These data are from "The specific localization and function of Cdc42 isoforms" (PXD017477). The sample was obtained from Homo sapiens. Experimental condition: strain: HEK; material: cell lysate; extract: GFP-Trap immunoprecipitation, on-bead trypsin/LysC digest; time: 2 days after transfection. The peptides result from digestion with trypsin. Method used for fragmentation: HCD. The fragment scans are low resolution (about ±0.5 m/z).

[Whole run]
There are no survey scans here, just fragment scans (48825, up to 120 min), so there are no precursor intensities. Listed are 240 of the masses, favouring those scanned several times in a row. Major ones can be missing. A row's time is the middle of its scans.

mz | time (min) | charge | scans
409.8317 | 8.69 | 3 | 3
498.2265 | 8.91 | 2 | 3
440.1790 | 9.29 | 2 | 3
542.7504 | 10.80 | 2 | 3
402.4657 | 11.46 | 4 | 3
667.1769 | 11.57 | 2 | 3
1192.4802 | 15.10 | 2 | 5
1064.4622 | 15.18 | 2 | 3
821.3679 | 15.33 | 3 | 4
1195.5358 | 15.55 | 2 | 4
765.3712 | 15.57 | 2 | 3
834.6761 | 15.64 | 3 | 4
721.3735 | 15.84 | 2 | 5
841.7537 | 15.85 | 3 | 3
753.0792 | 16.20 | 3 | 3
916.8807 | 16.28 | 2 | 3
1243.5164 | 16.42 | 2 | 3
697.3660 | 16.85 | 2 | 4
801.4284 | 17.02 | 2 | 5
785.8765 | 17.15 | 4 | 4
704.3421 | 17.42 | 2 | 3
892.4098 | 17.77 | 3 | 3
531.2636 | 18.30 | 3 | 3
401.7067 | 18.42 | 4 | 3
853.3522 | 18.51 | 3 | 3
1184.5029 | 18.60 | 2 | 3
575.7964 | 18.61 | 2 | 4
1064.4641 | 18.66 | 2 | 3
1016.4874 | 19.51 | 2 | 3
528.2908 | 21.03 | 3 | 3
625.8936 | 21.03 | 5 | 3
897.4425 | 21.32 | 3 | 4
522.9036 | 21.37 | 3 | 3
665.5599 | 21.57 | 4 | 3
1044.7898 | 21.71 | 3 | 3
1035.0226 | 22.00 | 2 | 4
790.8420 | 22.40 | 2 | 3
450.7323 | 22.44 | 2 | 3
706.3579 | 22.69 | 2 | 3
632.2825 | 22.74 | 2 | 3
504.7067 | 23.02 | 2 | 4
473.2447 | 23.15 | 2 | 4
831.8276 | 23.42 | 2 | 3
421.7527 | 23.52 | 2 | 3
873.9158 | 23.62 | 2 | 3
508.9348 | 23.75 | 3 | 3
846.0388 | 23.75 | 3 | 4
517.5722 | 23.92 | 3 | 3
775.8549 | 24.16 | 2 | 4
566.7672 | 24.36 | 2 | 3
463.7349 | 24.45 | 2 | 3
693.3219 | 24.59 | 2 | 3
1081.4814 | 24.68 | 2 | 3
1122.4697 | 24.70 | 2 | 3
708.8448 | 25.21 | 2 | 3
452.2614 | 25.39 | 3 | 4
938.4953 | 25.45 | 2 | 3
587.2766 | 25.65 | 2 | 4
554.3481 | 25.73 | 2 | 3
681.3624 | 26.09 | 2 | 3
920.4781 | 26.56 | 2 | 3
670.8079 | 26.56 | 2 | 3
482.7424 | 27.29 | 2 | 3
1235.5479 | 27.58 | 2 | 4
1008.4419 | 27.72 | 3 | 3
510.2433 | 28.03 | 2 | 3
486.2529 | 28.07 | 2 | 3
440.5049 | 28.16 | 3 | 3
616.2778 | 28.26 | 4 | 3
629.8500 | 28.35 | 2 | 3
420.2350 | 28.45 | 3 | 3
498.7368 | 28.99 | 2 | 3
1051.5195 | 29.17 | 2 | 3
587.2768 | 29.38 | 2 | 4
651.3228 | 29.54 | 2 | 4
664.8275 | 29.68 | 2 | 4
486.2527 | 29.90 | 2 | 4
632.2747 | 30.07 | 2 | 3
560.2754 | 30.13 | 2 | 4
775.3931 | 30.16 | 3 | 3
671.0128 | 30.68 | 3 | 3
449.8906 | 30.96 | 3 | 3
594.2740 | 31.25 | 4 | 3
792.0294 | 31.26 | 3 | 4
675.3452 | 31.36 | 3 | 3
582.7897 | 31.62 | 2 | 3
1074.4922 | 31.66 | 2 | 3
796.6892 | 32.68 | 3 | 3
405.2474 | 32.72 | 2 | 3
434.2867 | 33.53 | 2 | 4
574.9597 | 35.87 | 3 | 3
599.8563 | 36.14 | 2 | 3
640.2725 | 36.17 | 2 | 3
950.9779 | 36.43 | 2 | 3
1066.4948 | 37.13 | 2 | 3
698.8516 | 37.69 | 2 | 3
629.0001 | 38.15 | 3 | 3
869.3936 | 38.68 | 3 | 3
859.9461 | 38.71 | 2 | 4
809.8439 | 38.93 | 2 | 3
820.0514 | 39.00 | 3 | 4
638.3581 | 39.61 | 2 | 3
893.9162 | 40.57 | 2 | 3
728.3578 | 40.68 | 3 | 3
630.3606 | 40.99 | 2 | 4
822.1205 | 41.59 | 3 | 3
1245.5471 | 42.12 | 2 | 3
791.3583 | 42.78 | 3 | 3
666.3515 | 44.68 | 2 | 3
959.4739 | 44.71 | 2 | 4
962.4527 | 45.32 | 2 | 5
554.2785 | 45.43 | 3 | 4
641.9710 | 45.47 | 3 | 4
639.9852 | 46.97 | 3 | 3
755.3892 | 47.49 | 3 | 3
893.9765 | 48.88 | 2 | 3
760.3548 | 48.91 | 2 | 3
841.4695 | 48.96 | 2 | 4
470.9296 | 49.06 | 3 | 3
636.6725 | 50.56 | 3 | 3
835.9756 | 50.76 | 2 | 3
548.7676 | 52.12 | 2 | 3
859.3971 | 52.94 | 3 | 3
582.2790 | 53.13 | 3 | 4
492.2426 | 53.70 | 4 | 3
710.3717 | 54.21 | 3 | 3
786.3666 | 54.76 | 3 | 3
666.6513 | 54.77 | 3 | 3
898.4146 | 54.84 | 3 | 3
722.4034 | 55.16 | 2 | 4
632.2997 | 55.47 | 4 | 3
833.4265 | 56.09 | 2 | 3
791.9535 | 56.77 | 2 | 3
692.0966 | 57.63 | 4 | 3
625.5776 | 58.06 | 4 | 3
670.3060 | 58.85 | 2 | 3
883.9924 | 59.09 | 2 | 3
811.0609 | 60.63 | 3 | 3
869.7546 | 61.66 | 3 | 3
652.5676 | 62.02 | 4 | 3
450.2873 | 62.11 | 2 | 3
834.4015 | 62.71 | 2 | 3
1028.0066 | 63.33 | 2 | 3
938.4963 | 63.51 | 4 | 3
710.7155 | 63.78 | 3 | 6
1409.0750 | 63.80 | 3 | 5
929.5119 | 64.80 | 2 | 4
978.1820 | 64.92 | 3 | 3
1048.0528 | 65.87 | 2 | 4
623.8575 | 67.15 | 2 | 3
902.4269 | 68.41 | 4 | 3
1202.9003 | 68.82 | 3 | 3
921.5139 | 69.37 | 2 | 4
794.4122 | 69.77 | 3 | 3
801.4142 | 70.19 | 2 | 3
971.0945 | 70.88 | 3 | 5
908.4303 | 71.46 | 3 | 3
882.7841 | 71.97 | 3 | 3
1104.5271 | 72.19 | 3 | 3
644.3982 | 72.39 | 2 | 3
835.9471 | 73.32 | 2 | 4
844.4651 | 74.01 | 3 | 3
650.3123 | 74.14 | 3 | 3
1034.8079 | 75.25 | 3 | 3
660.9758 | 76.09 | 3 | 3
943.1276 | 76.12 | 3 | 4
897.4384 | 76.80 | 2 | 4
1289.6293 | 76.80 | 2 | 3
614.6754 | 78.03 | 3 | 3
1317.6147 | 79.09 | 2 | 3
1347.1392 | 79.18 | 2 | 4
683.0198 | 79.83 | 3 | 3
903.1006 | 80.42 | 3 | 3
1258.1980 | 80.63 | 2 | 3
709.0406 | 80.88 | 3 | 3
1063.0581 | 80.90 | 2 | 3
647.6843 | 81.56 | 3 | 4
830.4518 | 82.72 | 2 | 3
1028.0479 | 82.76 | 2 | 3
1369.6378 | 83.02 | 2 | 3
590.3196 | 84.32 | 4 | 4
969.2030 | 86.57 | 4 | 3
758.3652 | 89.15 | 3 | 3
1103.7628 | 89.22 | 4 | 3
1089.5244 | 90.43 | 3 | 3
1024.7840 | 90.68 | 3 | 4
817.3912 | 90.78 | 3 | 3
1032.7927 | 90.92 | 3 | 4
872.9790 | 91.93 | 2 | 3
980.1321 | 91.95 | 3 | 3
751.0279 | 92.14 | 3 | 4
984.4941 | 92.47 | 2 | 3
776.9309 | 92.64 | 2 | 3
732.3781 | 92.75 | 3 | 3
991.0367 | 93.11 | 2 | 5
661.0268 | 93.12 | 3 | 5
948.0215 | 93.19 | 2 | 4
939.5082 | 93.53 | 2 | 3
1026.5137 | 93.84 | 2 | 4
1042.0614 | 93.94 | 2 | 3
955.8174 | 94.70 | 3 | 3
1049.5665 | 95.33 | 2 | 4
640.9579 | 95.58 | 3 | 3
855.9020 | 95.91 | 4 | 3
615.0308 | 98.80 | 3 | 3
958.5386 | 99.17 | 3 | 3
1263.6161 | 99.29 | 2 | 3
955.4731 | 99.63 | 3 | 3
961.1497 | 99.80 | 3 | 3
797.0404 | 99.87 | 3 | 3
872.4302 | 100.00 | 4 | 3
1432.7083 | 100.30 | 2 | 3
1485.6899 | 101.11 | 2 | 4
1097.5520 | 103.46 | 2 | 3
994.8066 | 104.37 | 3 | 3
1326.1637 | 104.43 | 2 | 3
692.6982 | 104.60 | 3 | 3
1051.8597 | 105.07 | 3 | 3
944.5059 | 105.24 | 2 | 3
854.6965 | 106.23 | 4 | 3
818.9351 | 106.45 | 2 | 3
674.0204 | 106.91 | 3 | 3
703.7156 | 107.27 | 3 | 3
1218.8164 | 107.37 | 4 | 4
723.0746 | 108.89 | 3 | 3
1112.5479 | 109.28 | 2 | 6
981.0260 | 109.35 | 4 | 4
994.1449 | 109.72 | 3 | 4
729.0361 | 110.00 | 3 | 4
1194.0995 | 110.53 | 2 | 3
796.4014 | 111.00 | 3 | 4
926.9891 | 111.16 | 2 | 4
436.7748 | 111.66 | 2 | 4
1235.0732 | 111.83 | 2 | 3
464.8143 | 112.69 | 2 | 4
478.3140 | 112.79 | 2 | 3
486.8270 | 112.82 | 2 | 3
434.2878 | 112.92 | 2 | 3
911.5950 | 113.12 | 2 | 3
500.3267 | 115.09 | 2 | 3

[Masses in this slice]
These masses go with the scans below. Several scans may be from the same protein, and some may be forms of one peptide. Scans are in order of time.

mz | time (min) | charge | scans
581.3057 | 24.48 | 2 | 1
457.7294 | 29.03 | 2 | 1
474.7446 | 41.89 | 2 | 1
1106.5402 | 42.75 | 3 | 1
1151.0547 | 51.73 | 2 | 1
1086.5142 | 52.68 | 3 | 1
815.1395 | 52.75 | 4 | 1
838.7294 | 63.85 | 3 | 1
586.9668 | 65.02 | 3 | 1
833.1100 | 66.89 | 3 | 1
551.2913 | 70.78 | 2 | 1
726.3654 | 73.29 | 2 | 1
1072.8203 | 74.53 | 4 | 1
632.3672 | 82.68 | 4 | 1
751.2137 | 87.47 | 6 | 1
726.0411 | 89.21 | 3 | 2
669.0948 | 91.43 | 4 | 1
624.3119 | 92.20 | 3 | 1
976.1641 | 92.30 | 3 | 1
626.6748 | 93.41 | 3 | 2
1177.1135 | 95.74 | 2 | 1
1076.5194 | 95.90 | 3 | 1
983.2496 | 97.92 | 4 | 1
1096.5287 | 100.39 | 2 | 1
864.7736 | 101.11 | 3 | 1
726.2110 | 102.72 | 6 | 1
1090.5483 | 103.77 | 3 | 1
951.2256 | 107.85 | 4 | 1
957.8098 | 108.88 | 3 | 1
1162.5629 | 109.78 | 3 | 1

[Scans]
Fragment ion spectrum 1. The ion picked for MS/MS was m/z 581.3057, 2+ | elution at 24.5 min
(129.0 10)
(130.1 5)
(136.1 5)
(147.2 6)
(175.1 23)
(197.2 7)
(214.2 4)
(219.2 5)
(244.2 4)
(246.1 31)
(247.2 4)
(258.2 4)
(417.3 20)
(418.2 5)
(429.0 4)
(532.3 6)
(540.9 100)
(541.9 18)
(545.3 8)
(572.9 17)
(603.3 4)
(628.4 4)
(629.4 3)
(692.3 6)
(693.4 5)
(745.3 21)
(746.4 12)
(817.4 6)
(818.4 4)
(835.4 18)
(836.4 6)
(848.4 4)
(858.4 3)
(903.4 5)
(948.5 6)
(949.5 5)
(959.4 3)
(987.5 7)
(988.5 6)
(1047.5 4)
Fragment ions:
- y1 +R, 175.1
- y3 +IE, 417.3
- y4 +D, 532.3
- y5 +A, 603.3
- y7 +TL, 817.4
- y8 +M, 948.5
- b2 +GR, 214.2
- b7, 745.3
- b8 +I, 858.4
- b9 +E, 987.5
- b2-NH3, 197.2
- b7+i, 746.4
- y7+i, 818.4
Peptide matches:
1. GRMTLADIER (prob. 99%)

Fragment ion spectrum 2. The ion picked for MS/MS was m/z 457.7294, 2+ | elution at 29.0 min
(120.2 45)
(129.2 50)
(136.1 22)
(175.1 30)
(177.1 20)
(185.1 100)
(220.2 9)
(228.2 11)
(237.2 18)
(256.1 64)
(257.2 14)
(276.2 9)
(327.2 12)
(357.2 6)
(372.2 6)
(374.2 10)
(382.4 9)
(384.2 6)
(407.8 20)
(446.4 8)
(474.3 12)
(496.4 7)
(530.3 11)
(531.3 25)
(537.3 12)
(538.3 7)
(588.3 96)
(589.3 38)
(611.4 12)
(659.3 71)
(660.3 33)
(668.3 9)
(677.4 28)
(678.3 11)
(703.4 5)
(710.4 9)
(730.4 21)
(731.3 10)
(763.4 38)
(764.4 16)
Fragment ions:
- y1 +R, 175.1
- y4 +PCV, 474.3
- y5 +G, 531.3
- y6 +G, 588.3
- y7 +A, 659.3
- y8 +A, 730.4
- b2 +[+42.0106]-AA, 185.1
- b3 +A, 256.1
- b4 +A, 327.2
- b5 +G, 384.2
- b7 +GP, 538.3
- a3, 228.2
- y6+i, 589.3
- y7+i, 660.3
- y8+i, 731.3
Peptide matches:
1. [+42.0106]-AAAAGGPCVR (prob. 90%)

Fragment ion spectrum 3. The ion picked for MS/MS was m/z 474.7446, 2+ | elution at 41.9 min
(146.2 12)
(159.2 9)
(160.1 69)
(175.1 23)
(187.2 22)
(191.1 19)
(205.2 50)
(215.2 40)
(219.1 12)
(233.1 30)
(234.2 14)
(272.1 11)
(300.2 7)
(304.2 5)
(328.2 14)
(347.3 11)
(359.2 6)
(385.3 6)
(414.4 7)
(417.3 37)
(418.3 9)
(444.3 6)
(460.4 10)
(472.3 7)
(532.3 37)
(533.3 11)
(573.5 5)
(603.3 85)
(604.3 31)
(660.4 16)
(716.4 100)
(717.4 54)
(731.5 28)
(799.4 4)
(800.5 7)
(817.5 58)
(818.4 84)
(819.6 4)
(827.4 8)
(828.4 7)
Relative to scan 1, this peptide measures about 213.12 Da lighter. The peaks in common include scan 1's y1, y4, y5 and y7.
Fragment ions:
- y1 +R, 175.1
- y2 +E, 304.2
- y4 +DI, 532.3
- y5 +A, 603.3
- y6 +L, 716.4
- y7 +T, 817.5
- b2 +MT, 233.1
- y7-H2O, 799.4
- y7-NH3, 800.5
- b2-H2O, 215.2
- b3-H2O, 328.2
- a2, 205.2
- y3 or b4, 417.3
- y4+i, 533.3
- y5+i, 604.3
- y6+i, 717.4
Peptide matches:
1. MTLADIER (prob. 99%)

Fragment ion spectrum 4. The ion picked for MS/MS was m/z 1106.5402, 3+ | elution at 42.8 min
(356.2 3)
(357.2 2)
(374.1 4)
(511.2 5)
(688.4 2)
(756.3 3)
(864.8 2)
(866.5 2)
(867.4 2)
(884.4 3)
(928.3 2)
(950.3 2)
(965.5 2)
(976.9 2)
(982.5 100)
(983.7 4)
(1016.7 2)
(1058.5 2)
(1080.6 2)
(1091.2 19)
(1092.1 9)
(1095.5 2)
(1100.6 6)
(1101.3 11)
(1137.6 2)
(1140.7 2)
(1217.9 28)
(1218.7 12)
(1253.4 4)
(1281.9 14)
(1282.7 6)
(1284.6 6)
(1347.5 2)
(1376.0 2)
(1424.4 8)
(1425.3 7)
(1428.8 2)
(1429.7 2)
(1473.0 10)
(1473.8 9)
Fragment ions:
- y25²⁺, 1091.2
- y26²⁺ +V, 1140.7
- y28²⁺ +PG, 1217.9
- y29²⁺ +A, 1253.4
- y30²⁺ +G, 1281.9
- y32²⁺ +GM, 1376.0
- y33²⁺ +P, 1424.4
- y34²⁺ +P, 1473.0
- y34³⁺, 982.5
- b4, 374.1
- b8, 756.3
- b10 +GA, 884.4
- b13 +PGV, 1137.6
- b4-H2O, 356.2
- b10-NH3, 867.4
- precursor-H2O³⁺, 1100.6
Peptide matches:
1. QSGTPPGMGAPGVPGAAGVGGAGGREPSTASGGGQLNR (prob. 90%)

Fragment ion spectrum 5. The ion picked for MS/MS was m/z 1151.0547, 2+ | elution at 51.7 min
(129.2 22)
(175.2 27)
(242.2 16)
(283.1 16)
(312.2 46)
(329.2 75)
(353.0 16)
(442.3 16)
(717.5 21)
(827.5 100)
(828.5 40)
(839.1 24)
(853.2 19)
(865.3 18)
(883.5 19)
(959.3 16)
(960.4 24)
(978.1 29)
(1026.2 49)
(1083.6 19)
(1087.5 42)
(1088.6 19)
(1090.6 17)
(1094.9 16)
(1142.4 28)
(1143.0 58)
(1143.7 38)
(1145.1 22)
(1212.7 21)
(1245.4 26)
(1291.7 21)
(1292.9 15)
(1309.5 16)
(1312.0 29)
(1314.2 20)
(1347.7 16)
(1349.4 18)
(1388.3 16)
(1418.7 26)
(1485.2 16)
Fragment ions:
- y1 +R, 175.2
- y3 +PG, 329.2
- y4 +I, 442.3
- y6 +FQ, 717.5
- y11, 1347.7
- y12 +A, 1418.7
- b2 +LQ, 242.2
- b7, 883.5
- b9 +AE, 1083.6
- b10 +E, 1212.7
- y3-NH3, 312.2
- precursor-H2O²⁺, 1142.4
Peptide matches:
1. LQANWNRAEEENEFQIPGR (prob. 99%)

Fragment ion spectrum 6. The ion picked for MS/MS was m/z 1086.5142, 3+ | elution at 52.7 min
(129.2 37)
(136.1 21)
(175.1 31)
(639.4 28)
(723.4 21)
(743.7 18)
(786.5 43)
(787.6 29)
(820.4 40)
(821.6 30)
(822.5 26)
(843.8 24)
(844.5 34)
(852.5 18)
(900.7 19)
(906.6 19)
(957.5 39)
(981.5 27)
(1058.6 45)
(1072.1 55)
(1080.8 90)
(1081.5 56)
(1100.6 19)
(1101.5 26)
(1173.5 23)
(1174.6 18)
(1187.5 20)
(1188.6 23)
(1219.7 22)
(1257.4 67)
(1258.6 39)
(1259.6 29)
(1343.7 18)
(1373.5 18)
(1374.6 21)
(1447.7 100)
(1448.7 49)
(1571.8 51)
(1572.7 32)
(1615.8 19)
Fragment ions:
- y1 +R, 175.1
- y7, 820.4
- y8 +H, 957.5
- y9 +T, 1058.6
- y10 +E, 1187.5
- y11 +W, 1373.5
- y13 +PT, 1571.8
- y13²⁺, 786.5
- b5, 723.4
- b6 +E, 852.5
- b7 +E, 981.5
- b11²⁺, 743.7
- b12 +E, 1615.8
- b13²⁺ +A, 843.8
- b17²⁺, 1100.6
- b19²⁺ +TH, 1219.7
- precursor-H2O³⁺, 1080.8
- imm(Y), 136.1
- y13+i, 1572.7
Peptide matches:
1. YRQQFEELYKTEAPTWETHGNLMTER (prob. 99%)

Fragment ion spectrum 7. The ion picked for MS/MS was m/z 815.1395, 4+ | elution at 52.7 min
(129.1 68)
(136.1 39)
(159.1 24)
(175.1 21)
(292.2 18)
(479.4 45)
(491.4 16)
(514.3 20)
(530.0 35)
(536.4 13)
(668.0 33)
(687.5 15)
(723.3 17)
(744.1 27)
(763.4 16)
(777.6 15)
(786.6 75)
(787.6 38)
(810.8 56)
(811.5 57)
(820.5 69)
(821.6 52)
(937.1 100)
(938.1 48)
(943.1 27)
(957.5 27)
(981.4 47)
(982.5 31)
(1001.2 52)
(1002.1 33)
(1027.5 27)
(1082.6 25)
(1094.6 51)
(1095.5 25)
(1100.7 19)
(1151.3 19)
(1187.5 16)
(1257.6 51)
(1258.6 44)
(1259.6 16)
The same neutral mass as scan 6, in a different charge state and at about the same time. The peaks in common include that scan's b7, b11²⁺, b17²⁺, y1, y7, y8, y10 and y13²⁺.
Fragment ions:
- y1 +R, 175.1
- y4 +MTE, 536.4
- y6 +NL, 763.4
- y7 +G, 820.5
- y8 +H, 957.5
- y8²⁺, 479.4
- y9²⁺ +T, 530.0
- y10 +E, 1187.5
- y11²⁺ +W, 687.5
- y13²⁺ +PT, 786.6
- y16²⁺ +TEA, 937.1
- y17²⁺ +K, 1001.2
- y17³⁺, 668.0
- y18²⁺ +Y, 1082.6
- b5, 723.3
- b7 +EE, 981.4
- b7²⁺, 491.4
- b8 +L, 1094.6
- b9 +Y, 1257.6
- b11²⁺ +KT, 744.1
- b15²⁺, 943.1
- b17²⁺ +WE, 1100.7
- b18²⁺ +T, 1151.3
- y13-H2O²⁺, 777.6
- a2, 292.2
- precursor-H2O⁴⁺, 810.8
- imm(Y), 136.1
- imm(W), 159.1
- b7+i, 982.5
- b8+i, 1095.5
- b9+i, 1258.6
Peptide matches:
1. YRQQFEELYKTEAPTWETHGNLMTER (prob. 99%)

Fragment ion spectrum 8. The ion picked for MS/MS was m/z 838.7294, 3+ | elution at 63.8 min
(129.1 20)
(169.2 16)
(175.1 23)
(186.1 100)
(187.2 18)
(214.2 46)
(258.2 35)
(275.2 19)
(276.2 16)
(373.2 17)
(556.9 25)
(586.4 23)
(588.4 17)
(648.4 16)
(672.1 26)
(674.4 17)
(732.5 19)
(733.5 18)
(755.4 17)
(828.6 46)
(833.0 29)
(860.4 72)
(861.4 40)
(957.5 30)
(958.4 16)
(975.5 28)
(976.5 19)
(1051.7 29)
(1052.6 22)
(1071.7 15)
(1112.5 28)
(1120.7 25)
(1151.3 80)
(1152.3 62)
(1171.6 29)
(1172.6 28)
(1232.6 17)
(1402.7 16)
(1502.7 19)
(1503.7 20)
Fragment ions:
- y1 +R, 175.1
- y3 +VV, 373.2
- y6 +CGD, 648.4
- y8 +PD, 860.4
- y9 +D, 975.5
- y10 +H, 1112.5
- y10²⁺, 556.9
- b8, 957.5
- b10 +FQ, 1232.6
- b12 +VA, 1402.7
- b19²⁺, 1071.7
- precursor-H2O³⁺, 833.0
- y8+i, 861.4
- y9+i, 976.5
Peptide matches:
1. NRDVEETLFQVAHDPDCGDVVR (prob. 90%)

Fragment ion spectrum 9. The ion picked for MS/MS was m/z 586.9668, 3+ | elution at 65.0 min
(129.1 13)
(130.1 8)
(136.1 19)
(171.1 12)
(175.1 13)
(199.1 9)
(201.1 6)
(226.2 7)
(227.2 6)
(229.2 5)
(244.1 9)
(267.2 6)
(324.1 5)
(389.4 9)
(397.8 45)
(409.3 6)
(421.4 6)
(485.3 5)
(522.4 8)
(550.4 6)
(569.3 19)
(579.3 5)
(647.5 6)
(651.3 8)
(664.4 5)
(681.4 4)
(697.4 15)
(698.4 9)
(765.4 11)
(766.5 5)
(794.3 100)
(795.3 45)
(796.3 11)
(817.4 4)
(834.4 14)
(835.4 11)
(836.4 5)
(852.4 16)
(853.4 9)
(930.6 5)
Fragment ions:
- y1 +R, 175.1
- y4 +CYQ, 569.3
- y5 +Q, 697.4
- y6 +P, 794.3
- y6²⁺, 397.8
- b2 +TP, 199.1
- b4 +PL, 409.3
- b5 +L, 522.4
- b6 +E, 651.3
- b7 +N, 765.4
- b8 +S, 852.4
- b12²⁺, 647.5
- b8-H2O, 834.4
- a2, 171.1
- imm(Y), 136.1
- b7+i, 766.5
- y6+i, 795.3
- b8+i, 853.4
Peptide matches:
1. TPPLLENSLPQCYQR (prob. 90%)

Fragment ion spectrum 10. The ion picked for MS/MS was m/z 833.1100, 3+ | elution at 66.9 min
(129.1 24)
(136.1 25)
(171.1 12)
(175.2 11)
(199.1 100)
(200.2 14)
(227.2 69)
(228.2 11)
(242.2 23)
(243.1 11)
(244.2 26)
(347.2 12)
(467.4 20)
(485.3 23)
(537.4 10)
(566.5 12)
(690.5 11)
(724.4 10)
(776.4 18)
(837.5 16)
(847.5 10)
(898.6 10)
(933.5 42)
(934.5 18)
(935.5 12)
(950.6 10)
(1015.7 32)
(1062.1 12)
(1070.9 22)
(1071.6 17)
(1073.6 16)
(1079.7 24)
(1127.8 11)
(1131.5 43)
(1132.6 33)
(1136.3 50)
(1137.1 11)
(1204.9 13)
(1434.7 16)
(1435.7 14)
Fragment ions:
- y2 +PK, 244.2
- y3 +C, 347.2
- y8, 933.5
- y8²⁺, 467.4
- y10 +PT, 1131.5
- y10²⁺, 566.5
- y13 +TTT, 1434.7
- y19²⁺, 1015.7
- y20²⁺ +Q, 1079.7
- y21²⁺ +I, 1136.3
- b2 +LI, 227.2
- b9, 950.6
- b21²⁺, 1127.8
- y1-H2O, 129.1
- b5-H2O, 537.4
- a2, 199.1
- y8+i, 934.5
- y10+i, 1132.6
- y13+i, 1435.7
Peptide matches:
1. LIIQSSNGHITTTPTPTQFLCPK (prob. 90%)

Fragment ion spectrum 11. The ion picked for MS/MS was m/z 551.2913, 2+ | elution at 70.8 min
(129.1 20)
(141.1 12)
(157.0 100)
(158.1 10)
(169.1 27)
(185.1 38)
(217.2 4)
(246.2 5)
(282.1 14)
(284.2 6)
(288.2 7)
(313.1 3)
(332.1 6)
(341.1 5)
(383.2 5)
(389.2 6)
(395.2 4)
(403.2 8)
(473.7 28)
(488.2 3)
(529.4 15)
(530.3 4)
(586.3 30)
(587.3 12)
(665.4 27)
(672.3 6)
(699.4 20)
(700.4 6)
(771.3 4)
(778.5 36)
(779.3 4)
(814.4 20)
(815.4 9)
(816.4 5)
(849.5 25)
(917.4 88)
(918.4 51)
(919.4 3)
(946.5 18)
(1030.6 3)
Fragment ions:
- y2 +VK, 246.2
- y4 +PW, 529.4
- y5 +G, 586.3
- y6 +L, 699.4
- y7 +D, 814.4
- y8 +C, 917.4
- y9 +L, 1030.6
- b2 +AL, 185.1
- b3 +C, 288.2
- b4 +D, 403.2
- y1-H2O, 129.1
- a2, 157.0
- a5, 488.2
- y4+i, 530.3
- y5+i, 587.3
- y6+i, 700.4
- y7+i, 815.4
- y8+i, 918.4
Peptide matches:
1. ALCDLGPWVK (prob. 90%)

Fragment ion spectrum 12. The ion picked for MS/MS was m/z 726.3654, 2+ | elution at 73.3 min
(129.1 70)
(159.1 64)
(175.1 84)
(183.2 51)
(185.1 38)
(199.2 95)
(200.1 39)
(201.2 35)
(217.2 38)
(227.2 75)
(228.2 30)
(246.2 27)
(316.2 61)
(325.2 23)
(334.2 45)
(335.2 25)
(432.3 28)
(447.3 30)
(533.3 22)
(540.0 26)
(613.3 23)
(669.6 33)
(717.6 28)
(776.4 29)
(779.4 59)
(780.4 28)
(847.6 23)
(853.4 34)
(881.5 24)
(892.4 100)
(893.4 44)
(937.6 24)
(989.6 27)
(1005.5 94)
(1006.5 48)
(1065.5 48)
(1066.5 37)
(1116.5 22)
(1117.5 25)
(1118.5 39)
Fragment ions:
- y4, 432.3
- y7 +CED, 779.4
- y8 +L, 892.4
- y9 +L, 1005.5
- y10 +I, 1118.5
- b3 +TTM, 334.2
- b4 +I, 447.3
- b7 +LLC, 776.4
- b2-H2O, 185.1
- b3-H2O, 316.2
- y1 or a2, 175.1
- precursor-H2O²⁺, 717.6
- y7+i, 780.4
- y8+i, 893.4
- y9+i, 1006.5
Peptide matches:
1. TTMILLCEDGSLR (prob. 90%)

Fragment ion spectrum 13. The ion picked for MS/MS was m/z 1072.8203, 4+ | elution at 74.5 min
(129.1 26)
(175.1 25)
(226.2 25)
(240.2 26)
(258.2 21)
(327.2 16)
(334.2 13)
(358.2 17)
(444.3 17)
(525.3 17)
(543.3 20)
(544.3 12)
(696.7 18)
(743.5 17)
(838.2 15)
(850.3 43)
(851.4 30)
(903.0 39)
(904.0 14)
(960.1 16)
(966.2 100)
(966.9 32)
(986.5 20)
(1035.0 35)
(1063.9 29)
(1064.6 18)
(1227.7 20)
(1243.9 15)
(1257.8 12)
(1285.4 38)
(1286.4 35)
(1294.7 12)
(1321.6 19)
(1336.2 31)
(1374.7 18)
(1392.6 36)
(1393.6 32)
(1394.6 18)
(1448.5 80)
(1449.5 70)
Fragment ions: nothing assigned
Peptide matches: not identified

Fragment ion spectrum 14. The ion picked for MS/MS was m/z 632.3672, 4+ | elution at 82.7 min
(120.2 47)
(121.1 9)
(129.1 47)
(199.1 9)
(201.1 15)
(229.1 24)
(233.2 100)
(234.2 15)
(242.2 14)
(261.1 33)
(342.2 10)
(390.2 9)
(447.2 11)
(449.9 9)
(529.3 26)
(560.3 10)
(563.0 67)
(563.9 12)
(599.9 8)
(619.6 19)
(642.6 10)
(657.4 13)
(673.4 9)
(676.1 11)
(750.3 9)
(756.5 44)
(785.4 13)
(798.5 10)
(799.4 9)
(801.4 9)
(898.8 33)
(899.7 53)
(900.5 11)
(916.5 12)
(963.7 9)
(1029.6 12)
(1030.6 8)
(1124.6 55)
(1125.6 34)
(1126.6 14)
Fragment ions:
- y4, 529.3
- y5 +K, 657.4
- y6 +Q, 785.4
- y7²⁺ +I, 449.9
- y9 +PE, 1124.6
- y9²⁺, 563.0
- y10²⁺ +L, 619.6
- y11²⁺ +I, 676.1
- y15²⁺, 898.8
- y15³⁺, 599.9
- y16³⁺ +K, 642.6
- y19³⁺ +EVI, 756.5
- b2 +FL, 261.1
- b3 +E, 390.2
- y1-H2O, 129.1
- a2, 233.2
- b13²⁺ or y19-H2O³⁺, 750.3
- imm(F), 120.2
- y9+i, 1125.6
Peptide matches:
1. FLEVIKPFCVILPEIQKPERK (prob. 90%)

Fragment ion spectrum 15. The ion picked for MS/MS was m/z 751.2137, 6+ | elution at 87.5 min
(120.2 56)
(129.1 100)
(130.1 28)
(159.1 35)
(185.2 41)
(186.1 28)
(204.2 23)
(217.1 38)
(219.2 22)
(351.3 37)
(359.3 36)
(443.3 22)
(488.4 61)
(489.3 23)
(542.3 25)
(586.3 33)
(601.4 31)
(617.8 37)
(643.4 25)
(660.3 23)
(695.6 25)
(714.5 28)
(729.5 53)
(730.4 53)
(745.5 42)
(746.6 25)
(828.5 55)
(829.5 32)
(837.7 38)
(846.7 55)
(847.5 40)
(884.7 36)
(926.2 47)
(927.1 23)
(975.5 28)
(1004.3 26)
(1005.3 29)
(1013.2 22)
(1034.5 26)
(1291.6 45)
Fragment ions:
- y2 +GK, 204.2
- y3 +F, 351.3
- y4 +H, 488.4
- y5 +L, 601.4
- y6 +Q, 729.5
- y7 +V, 828.5
- y8 +F, 975.5
- y15²⁺, 926.2
- y25³⁺, 1005.3
- b5, 443.3
- b6 +V, 542.3
- b7 +T, 643.4
- b10 +FED, 1034.5
- b13²⁺ +VKQ, 695.6
- b24³⁺, 884.7
- b27³⁺ +PFN, 1004.3
- imm(F), 120.2
- imm(W), 159.1
- y4+i, 489.3
- y7+i, 829.5
Peptide matches:
1. AGKGEVTFEDVKQVFGQTTIHQHIPFNWDSEFVQLHFGK as its M+1 isotope (prob. 85%)
2. other (prob. 15%)

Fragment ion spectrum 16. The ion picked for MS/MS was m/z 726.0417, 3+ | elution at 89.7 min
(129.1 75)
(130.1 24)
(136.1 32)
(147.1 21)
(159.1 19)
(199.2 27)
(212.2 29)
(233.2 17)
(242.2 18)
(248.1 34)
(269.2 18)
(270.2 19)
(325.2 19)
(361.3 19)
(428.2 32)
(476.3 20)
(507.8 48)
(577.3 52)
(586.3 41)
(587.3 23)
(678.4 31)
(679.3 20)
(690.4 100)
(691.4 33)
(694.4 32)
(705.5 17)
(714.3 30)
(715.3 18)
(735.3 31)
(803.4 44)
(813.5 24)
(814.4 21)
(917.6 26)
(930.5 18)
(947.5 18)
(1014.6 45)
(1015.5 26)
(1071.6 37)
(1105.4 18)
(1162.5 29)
Fragment ions:
- y1 +K, 147.1
- y2 +T, 248.1
- y3 +I, 361.3
- y4 +D, 476.3
- y5 +T, 577.3
- y6 +L, 690.4
- y7 +I, 803.4
- y8 +N, 917.6
- y9 +P, 1014.6
- y9²⁺, 507.8
- y10 +G, 1071.6
- b2 +KI, 242.2
- b3 +W, 428.2
- b5 +CF, 678.4
- b6 +G, 735.3
- b8 +PD, 947.5
- b10 +GT, 1105.4
- b11 +G, 1162.5
- y1-H2O, 129.1
- imm(W), 159.1
- y6+i, 691.4
Peptide matches:
1. KIWCFGPDGTGPNILTDITK (prob. 90%)

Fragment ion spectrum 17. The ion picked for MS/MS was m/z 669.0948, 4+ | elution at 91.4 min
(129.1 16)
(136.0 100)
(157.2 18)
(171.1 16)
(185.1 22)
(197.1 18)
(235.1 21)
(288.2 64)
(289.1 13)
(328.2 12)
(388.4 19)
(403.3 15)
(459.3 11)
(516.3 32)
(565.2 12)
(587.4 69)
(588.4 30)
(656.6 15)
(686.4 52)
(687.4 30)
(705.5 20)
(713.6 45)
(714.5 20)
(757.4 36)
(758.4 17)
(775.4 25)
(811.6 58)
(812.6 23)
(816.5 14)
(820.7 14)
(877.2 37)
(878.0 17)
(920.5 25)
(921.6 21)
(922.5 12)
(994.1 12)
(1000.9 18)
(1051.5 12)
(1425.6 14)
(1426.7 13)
Fragment ions:
- y2 +LR, 288.2
- y3 +D, 403.3
- y4 +L, 516.3
- y5 +A, 587.4
- y6 +V, 686.4
- y7 +A, 757.4
- y8 +Y, 920.5
- y9 +M, 1051.5
- b12, 1425.6
- b12²⁺, 713.6
- b14²⁺ +PV, 811.6
- b15²⁺ +M, 877.2
- b17²⁺ +YA, 994.1
- y1-H2O, 157.2
- imm(Y), 136.0
- y5+i, 588.4
- y6+i, 687.4
- y7+i, 758.4
- b12+i, 1426.7
Peptide matches:
1. AFQAHKEENWALPVMYAVALDLR as its M+1 isotope (prob. 70%)
2. AFQAHKEEN[+0.9840]WALPVMYAVALDLR (prob. 10%)
3. other (prob. 20%)
Deamidation and a 13C precursor both add about 1 Da.

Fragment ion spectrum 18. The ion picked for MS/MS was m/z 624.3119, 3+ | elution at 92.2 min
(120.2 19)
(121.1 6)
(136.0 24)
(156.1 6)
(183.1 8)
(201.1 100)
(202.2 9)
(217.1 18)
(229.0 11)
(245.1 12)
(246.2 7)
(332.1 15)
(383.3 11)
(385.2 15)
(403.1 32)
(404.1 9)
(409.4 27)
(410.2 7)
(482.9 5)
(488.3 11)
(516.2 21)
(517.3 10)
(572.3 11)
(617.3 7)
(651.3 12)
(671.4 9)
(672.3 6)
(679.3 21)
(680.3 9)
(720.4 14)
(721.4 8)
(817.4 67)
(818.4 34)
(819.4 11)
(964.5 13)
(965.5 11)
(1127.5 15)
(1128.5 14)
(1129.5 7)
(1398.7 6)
Fragment ions:
- y3 +HVK, 383.3
- y5 +YA, 617.3
- y6 +C, 720.4
- y7 +P, 817.4
- y7²⁺, 409.4
- y8 +F, 964.5
- y8²⁺, 482.9
- y9 +Y, 1127.5
- y12 +SAI, 1398.7
- y13³⁺ +F, 516.2
- b2 +DI, 229.0
- a2, 201.1
- imm(F), 120.2
- imm(Y), 136.0
- y6+i, 721.4
- y7+i, 818.4
- y9+i, 1128.5
Peptide matches:
1. DIPFSAIYFPCYAHVK (prob. 90%)

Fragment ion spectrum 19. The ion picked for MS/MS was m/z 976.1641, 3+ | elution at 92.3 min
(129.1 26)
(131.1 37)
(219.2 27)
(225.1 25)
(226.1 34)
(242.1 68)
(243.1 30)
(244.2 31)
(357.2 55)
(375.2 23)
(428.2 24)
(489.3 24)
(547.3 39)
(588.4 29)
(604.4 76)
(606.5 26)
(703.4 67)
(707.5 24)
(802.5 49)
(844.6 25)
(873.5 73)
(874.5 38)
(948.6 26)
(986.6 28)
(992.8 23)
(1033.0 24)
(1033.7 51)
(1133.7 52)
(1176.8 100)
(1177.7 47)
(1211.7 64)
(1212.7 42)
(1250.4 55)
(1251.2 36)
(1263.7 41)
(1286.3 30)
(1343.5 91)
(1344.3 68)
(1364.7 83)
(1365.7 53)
Fragment ions:
- y6, 547.3
- y7 +G, 604.4
- y8 +V, 703.4
- y9 +V, 802.5
- y10 +A, 873.5
- y11 +I, 986.6
- y13 +PQ, 1211.7
- y13²⁺, 606.5
- y21²⁺, 1033.0
- y24²⁺ +SSI, 1176.8
- y25²⁺ +F, 1250.4
- y27²⁺ +DA, 1343.5
- b2 +LQ, 242.1
- b3 +D, 357.2
- b4 +A, 428.2
- b7²⁺ +FSS, 375.2
- y1-H2O, 129.1
- b2-NH3, 225.1
- b8-H2O, 844.6
- y10+i, 874.5
- y13+i, 1212.7
Peptide matches:
1. LQDAFSSIGQSCHLDLPQIAVVGGQSAGK (prob. 90%)

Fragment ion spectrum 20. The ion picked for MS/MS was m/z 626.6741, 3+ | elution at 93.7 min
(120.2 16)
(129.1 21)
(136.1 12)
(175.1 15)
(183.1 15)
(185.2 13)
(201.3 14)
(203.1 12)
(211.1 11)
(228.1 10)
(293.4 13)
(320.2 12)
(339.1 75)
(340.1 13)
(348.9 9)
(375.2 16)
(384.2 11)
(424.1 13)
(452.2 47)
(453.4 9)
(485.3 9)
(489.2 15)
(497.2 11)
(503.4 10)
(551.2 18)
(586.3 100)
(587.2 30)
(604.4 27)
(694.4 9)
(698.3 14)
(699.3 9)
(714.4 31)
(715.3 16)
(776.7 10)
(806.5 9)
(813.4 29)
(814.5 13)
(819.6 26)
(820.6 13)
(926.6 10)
Fragment ions: nothing assigned
Peptide matches: no reliable match

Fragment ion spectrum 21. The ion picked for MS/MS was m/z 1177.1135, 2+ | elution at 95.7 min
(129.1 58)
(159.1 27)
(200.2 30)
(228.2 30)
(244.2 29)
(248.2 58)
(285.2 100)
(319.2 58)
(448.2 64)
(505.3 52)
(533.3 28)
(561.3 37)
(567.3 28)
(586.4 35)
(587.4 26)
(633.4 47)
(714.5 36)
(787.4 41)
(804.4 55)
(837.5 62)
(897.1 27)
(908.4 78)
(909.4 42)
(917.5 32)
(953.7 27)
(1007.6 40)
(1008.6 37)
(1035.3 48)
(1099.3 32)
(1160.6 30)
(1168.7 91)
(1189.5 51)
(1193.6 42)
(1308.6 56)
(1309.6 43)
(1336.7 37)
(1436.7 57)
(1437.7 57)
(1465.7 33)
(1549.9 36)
Fragment ions:
- y2 +TK, 248.2
- y3 +A, 319.2
- y4 +W, 505.3
- y5 +Q, 633.4
- y7 +GF, 837.5
- y8 +A, 908.4
- y9 +V, 1007.6
- y11 +SV, 1193.6
- y12 +D, 1308.6
- y13 +K, 1436.7
- y14 +I, 1549.9
- y16²⁺ +NE, 897.1
- y17²⁺ +L, 953.7
- y18²⁺ +Y, 1035.3
- y19²⁺ +Q, 1099.3
- b3 +GVQ, 285.2
- b4 +Y, 448.2
- b5 +L, 561.3
- b7 +NE, 804.4
- b8 +I, 917.5
- b10 +KD, 1160.6
- a2, 129.1
- a5, 533.3
- b7-NH3 or b15²⁺, 787.4
- imm(W), 159.1
- y8+i, 909.4
- y12+i, 1309.6
- y13+i, 1437.7
Peptide matches:
1. GVQYLNEIKDSVVAGFQWATK (prob. 99%)

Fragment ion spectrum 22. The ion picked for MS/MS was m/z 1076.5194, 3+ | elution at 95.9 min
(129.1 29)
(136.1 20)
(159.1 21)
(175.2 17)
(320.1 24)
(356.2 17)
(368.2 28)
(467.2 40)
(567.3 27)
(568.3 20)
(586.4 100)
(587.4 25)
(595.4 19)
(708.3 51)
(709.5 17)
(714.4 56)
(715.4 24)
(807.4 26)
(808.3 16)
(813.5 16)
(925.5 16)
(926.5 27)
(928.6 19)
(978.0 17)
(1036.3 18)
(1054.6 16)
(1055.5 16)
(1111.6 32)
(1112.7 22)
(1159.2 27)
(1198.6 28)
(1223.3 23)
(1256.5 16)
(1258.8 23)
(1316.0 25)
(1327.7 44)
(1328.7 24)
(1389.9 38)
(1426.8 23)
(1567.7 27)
Fragment ions:
- y1 +R, 175.2
- y9, 925.5
- y12 +AEM, 1256.5
- y15 +PTL, 1567.7
- y18²⁺ +CGK, 928.6
- y22²⁺, 1159.2
- y24²⁺ +AQ, 1258.8
- y25²⁺ +N, 1316.0
- y26³⁺ +F, 926.5
- b3-H2O, 320.1
- y23²⁺ or b23-H2O²⁺, 1223.3
- imm(Y), 136.1
Peptide matches:
1. YSSIFNAQFTNVCGKPTLAEMGCYGLGVTR (prob. 90%)

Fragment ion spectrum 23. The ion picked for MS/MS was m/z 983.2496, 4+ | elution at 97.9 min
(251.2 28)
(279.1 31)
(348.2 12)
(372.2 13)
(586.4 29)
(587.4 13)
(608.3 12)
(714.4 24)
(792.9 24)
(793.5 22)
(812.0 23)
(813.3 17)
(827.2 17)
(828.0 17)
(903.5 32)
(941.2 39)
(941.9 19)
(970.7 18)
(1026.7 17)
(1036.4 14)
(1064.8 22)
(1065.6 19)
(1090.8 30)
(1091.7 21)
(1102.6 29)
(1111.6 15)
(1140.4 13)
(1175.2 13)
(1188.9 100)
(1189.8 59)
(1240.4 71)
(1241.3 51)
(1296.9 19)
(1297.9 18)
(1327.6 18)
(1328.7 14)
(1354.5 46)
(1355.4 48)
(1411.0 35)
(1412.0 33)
Fragment ions:
- y13²⁺, 812.0
- y17²⁺, 1026.7
- y20²⁺ +VGA, 1140.4
- y21²⁺ +P, 1188.9
- y21³⁺, 792.9
- y22²⁺ +C, 1240.4
- y22³⁺, 827.2
- y23²⁺ +I, 1296.9
- y24²⁺ +D, 1354.5
- y24³⁺, 903.5
- y25²⁺ +I, 1411.0
- y25³⁺, 941.2
- y29³⁺, 1064.8
- y30³⁺ +L, 1102.6
- b2 +MF, 279.1
- b5-H2O, 608.3
- a2, 251.2
- y19²⁺ or b21²⁺, 1090.8
Peptide matches:
1. MFMSELSGNIIDICPVGALTSKPYAFTARPWETRK (prob. 90%)

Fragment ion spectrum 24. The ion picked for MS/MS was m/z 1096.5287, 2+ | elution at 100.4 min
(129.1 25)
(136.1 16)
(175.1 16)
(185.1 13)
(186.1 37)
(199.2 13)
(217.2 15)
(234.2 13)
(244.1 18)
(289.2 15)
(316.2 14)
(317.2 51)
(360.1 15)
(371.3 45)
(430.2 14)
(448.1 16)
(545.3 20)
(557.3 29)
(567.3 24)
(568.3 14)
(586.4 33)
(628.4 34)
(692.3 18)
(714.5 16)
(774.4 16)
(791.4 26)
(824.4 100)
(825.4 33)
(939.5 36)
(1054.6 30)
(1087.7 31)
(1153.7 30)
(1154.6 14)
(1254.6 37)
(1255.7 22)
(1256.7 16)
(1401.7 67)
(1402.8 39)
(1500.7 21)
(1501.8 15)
Fragment ions:
- y2 +SK, 234.2
- y3 +H, 371.3
- y4 +W, 557.3
- y5 +A, 628.4
- y7 +PV, 824.4
- y8 +D, 939.5
- y9 +D, 1054.6
- y10 +V, 1153.7
- y11 +T, 1254.6
- y12 +F, 1401.7
- y13 +V, 1500.7
- b2 +NA, 186.1
- b3 +M, 317.2
- b4 +L, 430.2
- b5 +D, 545.3
- b6 +F, 692.3
- b7 +V, 791.4
- y1-H2O, 129.1
- y2-NH3, 217.2
- b7-NH3, 774.4
- a3, 289.2
- precursor-H2O²⁺, 1087.7
- y7+i, 825.4
- y10+i, 1154.6
- y11+i, 1255.7
- y12+i, 1402.8
- y13+i, 1501.8
Peptide matches:
1. NAMLDFVFTVDDPVAWHSK (prob. 99%)

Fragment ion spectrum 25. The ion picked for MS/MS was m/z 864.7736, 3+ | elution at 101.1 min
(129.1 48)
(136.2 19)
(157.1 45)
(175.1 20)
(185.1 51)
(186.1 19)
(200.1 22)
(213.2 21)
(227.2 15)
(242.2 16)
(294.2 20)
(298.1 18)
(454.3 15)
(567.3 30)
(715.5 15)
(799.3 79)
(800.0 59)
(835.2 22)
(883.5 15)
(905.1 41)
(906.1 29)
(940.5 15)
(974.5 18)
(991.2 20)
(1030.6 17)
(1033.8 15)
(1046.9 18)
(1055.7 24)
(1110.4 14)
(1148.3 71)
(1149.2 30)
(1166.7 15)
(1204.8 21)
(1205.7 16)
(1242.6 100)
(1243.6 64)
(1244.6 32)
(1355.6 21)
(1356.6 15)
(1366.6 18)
Fragment ions:
- y1 +R, 175.1
- y7, 883.5
- y8 +F, 1030.6
- y10 +PD, 1242.6
- y11 +L, 1355.6
- y13²⁺ +LK, 799.3
- y15²⁺ +PD, 905.1
- y17²⁺ +GD, 991.2
- y18²⁺ +E, 1055.7
- y20²⁺ +GQ, 1148.3
- y21²⁺ +I, 1204.8
- b2 +AL, 185.1
- b3 +I, 298.1
- b5²⁺ +GQ, 242.2
- b14-H2O²⁺, 715.5
- a2 or y1-H2O, 157.1
- imm(Y), 136.2
- y10+i, 1243.6
- y11+i, 1356.6
Peptide matches:
1. ALIGQEGDPDLKLPDFSYCILER (prob. 90%)

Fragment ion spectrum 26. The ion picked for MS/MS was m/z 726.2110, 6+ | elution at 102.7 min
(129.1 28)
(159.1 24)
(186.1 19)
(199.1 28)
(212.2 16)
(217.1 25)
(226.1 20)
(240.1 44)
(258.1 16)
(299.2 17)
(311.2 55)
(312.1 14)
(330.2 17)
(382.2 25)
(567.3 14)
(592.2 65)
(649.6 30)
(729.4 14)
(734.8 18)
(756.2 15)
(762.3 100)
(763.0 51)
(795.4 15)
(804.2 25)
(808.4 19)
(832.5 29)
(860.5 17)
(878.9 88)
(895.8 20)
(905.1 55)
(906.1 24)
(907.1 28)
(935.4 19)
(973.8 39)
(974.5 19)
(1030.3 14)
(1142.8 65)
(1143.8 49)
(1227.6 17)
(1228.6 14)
Fragment ions:
- y10²⁺, 592.2
- y11²⁺ +D, 649.6
- y16²⁺, 905.1
- y17²⁺ +H, 973.8
- y18²⁺ +L, 1030.3
- y20²⁺ +PQ, 1142.8
- y20³⁺, 762.3
- y21³⁺ +V, 795.4
- y24³⁺ +TEA, 895.8
- b2 +EQ, 258.1
- b7, 729.4
- b2-H2O, 240.1
- b3-H2O, 311.2
- b4-H2O, 382.2
- y22²⁺ or b33³⁺, 1227.6
Peptide matches:
1. EQAASELIGQLYDHITEAVPQLHGEVLLDDRTHLTIGNR (prob. 90%)

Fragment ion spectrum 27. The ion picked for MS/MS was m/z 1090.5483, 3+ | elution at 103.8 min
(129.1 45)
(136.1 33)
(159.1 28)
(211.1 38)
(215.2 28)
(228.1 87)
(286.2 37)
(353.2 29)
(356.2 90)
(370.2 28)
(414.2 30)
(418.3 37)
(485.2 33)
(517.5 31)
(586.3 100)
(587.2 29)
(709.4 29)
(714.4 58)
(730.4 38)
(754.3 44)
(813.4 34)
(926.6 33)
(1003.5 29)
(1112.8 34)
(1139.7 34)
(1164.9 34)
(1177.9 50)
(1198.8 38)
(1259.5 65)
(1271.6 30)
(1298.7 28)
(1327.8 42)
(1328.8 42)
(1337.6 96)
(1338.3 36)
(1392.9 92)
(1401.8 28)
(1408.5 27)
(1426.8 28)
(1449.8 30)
Fragment ions:
- y4, 418.3
- y5 +V, 517.5
- y12, 1298.7
- y20²⁺, 1177.9
- y21²⁺ +Y, 1259.5
- y23²⁺ +GV, 1337.6
- b2 +VQ, 228.1
- b3 +Q, 356.2
- b9, 1003.5
- b24²⁺, 1426.8
- y1-H2O, 129.1
- b2-NH3, 211.1
- imm(Y), 136.1
- imm(W), 159.1
Peptide matches:
1. VQQLQGVYSLQEQHFWTLCSDVYVGTLK (prob. 90%)

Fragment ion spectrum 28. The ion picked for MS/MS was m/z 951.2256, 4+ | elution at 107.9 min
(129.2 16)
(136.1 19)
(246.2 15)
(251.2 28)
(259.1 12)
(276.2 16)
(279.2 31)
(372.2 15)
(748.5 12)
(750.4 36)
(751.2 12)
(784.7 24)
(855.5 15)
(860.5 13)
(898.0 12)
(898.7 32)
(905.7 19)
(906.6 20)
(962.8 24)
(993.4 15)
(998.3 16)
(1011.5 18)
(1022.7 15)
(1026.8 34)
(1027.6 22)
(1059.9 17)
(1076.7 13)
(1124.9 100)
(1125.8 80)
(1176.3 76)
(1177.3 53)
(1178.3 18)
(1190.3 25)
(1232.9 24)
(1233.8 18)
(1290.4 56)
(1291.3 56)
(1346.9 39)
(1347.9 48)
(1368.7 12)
Relative to scan 23, this peptide measures about 128.10 Da lighter. The peaks in common include that scan's b2. Moved by the same mass, divided by the ion's charge: that scan's y17²⁺ to 962.8 (y16²⁺ here), y21²⁺ to 1124.9 (y20²⁺ here), y21³⁺ to 750.4 (y20³⁺ here), y22²⁺ to 1176.3 (y21²⁺ here), y22³⁺ to 784.7 (y21³⁺ here).
Fragment ions:
- y2 +TR, 276.2
- y16²⁺, 962.8
- y17²⁺ +A, 998.3
- y18²⁺ +G, 1026.8
- y20²⁺ +PV, 1124.9
- y20³⁺, 750.4
- y21²⁺ +C, 1176.3
- y21³⁺, 784.7
- y22²⁺ +I, 1232.9
- y23²⁺ +D, 1290.4
- y23³⁺, 860.5
- y24²⁺ +I, 1346.9
- y29³⁺, 1059.9
- b2 +MF, 279.2
- y2-NH3, 259.1
- a2, 251.2
- y14²⁺ or a8, 855.5
- imm(Y), 136.1
Peptide matches:
1. MFMSELSGNIIDICPVGALTSKPYAFTARPWETR (prob. 90%)

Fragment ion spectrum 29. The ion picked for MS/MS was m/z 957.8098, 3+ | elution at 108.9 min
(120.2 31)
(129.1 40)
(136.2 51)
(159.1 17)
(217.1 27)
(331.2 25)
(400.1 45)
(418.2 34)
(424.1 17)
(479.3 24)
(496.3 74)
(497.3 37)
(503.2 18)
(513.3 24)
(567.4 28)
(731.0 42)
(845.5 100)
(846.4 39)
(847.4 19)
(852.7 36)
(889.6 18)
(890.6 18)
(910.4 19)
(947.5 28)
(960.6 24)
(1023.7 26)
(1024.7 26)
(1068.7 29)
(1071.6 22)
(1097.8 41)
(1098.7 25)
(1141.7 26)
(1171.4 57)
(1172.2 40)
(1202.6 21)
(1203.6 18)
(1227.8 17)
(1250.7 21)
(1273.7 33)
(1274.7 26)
Fragment ions:
- y8, 845.5
- y10 +IL, 1071.6
- y11 +M, 1202.6
- y12 +A, 1273.7
- y16²⁺, 852.7
- y17²⁺ +D, 910.4
- y20²⁺ +FEV, 1097.8
- y21²⁺ +F, 1171.4
- y22²⁺ +I, 1227.8
- b2 +SE, 217.1
- b3 +N, 331.2
- b4 +S, 418.2
- b21²⁺, 1141.7
- y1-H2O, 129.1
- b4-H2O, 400.1
- b5-H2O, 513.3
- a5, 503.2
- imm(F), 120.2
- imm(Y), 136.2
- y8+i, 846.4
- y11+i, 1203.6
- y12+i, 1274.7
Peptide matches:
1. SENSIFFEVDGPYLAMILPASKEEGK (prob. 90%)

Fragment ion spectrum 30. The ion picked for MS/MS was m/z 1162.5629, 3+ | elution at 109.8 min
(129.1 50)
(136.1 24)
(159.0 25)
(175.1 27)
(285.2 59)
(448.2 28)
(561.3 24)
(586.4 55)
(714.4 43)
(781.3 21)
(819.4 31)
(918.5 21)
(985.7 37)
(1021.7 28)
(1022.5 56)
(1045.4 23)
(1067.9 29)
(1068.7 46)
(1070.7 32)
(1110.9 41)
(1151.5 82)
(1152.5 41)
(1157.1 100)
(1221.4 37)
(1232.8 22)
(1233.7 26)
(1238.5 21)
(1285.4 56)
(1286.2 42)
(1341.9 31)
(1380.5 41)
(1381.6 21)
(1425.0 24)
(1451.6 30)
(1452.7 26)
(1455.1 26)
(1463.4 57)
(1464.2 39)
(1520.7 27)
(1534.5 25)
Relative to scan 21, the neutral mass is about 1132.45 Da heavier. The peaks in common include that scan's b3, b4 and b5. Shifted by that mass, divided by the ion's charge: that scan's y2 to 1380.5 (y12 here), y3 to 1451.6 (y13 here), y16²⁺ to 1463.4 (y26²⁺ here).
Fragment ions:
- y1 +R, 175.1
- y6, 781.3
- y9 +GAL, 1022.5
- y10 +E, 1151.5
- y12 +TK, 1380.5
- y13 +A, 1451.6
- y14²⁺ +W, 819.4
- y17²⁺ +GFQ, 985.7
- y19²⁺ +VA, 1070.7
- y22²⁺ +DSV, 1221.4
- y23²⁺ +K, 1285.4
- y24²⁺ +I, 1341.9
- y26²⁺ +NE, 1463.4
- y28³⁺ +YL, 1067.9
- y29³⁺ +Q, 1110.9
- b3 +GVQ, 285.2
- b4 +Y, 448.2
- b5 +L, 561.3
- b9, 1045.4
- b22²⁺, 1232.8
- a2, 129.1
- imm(Y), 136.1
- imm(W), 159.0
- y10+i, 1152.5
- y12+i, 1381.6
- y13+i, 1452.7
Peptide matches:
1. GVQYLNEIKDSVVAGFQWATKEGALCEENMR (prob. 90%)

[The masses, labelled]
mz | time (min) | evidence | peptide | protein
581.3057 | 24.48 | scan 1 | GRMTLADIER | SLC25A13
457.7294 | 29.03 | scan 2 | [+42.0106]-AAAAGGPCVR | NUP188
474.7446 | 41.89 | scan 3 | MTLADIER | SLC25A13
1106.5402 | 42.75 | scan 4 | QSGTPPGMGAPGVPGAAGVGGAGGREPSTASGGGQLNR | RELCH
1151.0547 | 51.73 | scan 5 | LQANWNRAEEENEFQIPGR | SPART
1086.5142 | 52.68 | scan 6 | YRQQFEELYKTEAPTWETHGNLMTER | NUP188
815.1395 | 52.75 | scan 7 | YRQQFEELYKTEAPTWETHGNLMTER | NUP188
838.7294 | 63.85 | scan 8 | NRDVEETLFQVAHDPDCGDVVR | TAMM41
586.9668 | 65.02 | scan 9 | TPPLLENSLPQCYQR | SLC30A7
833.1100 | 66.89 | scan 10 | LIIQSSNGHITTTPTPTQFLCPK | JUN
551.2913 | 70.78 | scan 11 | ALCDLGPWVK | VKORC1L1
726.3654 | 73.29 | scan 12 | TTMILLCEDGSLR | UBR4
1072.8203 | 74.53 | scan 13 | no label | -
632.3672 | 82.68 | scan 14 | FLEVIKPFCVILPEIQKPERK | SEC61A1
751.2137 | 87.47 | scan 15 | AGKGEVTFEDVKQVFGQTTIHQHIPFNWDSEFVQLHFGK as its M+1 isotope | SLC25A13
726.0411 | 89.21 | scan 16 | KIWCFGPDGTGPNILTDITK | EEF2
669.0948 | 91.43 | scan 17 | AFQAHKEENWALPVMYAVALDLR as its M+1 isotope (uncertain) | PCID2, if the peptide is right
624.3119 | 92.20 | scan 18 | DIPFSAIYFPCYAHVK | SLC25A13
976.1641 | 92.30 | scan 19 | LQDAFSSIGQSCHLDLPQIAVVGGQSAGK | DNM2
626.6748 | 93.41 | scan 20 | no label | -
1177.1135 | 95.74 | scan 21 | GVQYLNEIKDSVVAGFQWATK | EEF2
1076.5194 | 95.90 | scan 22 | YSSIFNAQFTNVCGKPTLAEMGCYGLGVTR | PARS2
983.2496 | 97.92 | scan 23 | MFMSELSGNIIDICPVGALTSKPYAFTARPWETRK | NDUFS1
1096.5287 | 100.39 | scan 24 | NAMLDFVFTVDDPVAWHSK | TAMM41
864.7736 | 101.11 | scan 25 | ALIGQEGDPDLKLPDFSYCILER | GTF3C1
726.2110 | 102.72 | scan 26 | EQAASELIGQLYDHITEAVPQLHGEVLLDDRTHLTIGNR | PARS2
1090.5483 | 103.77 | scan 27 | VQQLQGVYSLQEQHFWTLCSDVYVGTLK | SLC30A7
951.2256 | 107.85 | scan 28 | MFMSELSGNIIDICPVGALTSKPYAFTARPWETR | NDUFS1
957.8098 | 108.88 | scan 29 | SENSIFFEVDGPYLAMILPASKEEGK | POLE
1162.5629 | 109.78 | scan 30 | GVQYLNEIKDSVVAGFQWATKEGALCEENMR | EEF2

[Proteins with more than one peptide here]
- Scans 1, 3, 15 and 18: 4 peptides of Electrogenic aspartate/glutamate antiporter SLC25A13, mitochondrial (SLC25A13, Q9UJS0). These scans cover residues 102-140, 283-292 and 493-508 of its 675 residues.
- Scans 2, 6 and 7: 2 peptides of Nucleoporin NUP188 (NUP188, Q5SRE5). These scans cover residues 2-11 and 173-198 of its 1749 residues.
- Scans 8 and 24: 2 peptides of Phosphatidate cytidylyltransferase, mitochondrial (TAMM41, Q96BW9). These scans cover residues 46-64 and 269-290 of its 452 residues.
- Scans 9 and 27: 2 peptides of Zinc transporter 7 (SLC30A7, Q8NEW0). These scans cover residues 297-339 of its 376 residues.
- Scans 16, 21 and 30: 3 peptides of Elongation factor 2 (EEF2, P13639). These scans cover residues 648-698 of its 858 residues.
- Scans 22 and 26: 2 peptides of Probable proline--tRNA ligase, mitochondrial (PARS2, Q7L3T8). These scans cover residues 317-346 and 383-421 of its 475 residues.
- Scans 23 and 28: 2 peptides of NADH-ubiquinone oxidoreductase 75 kDa subunit, mitochondrial (NDUFS1, P28331). These scans cover residues 213-247 of its 727 residues.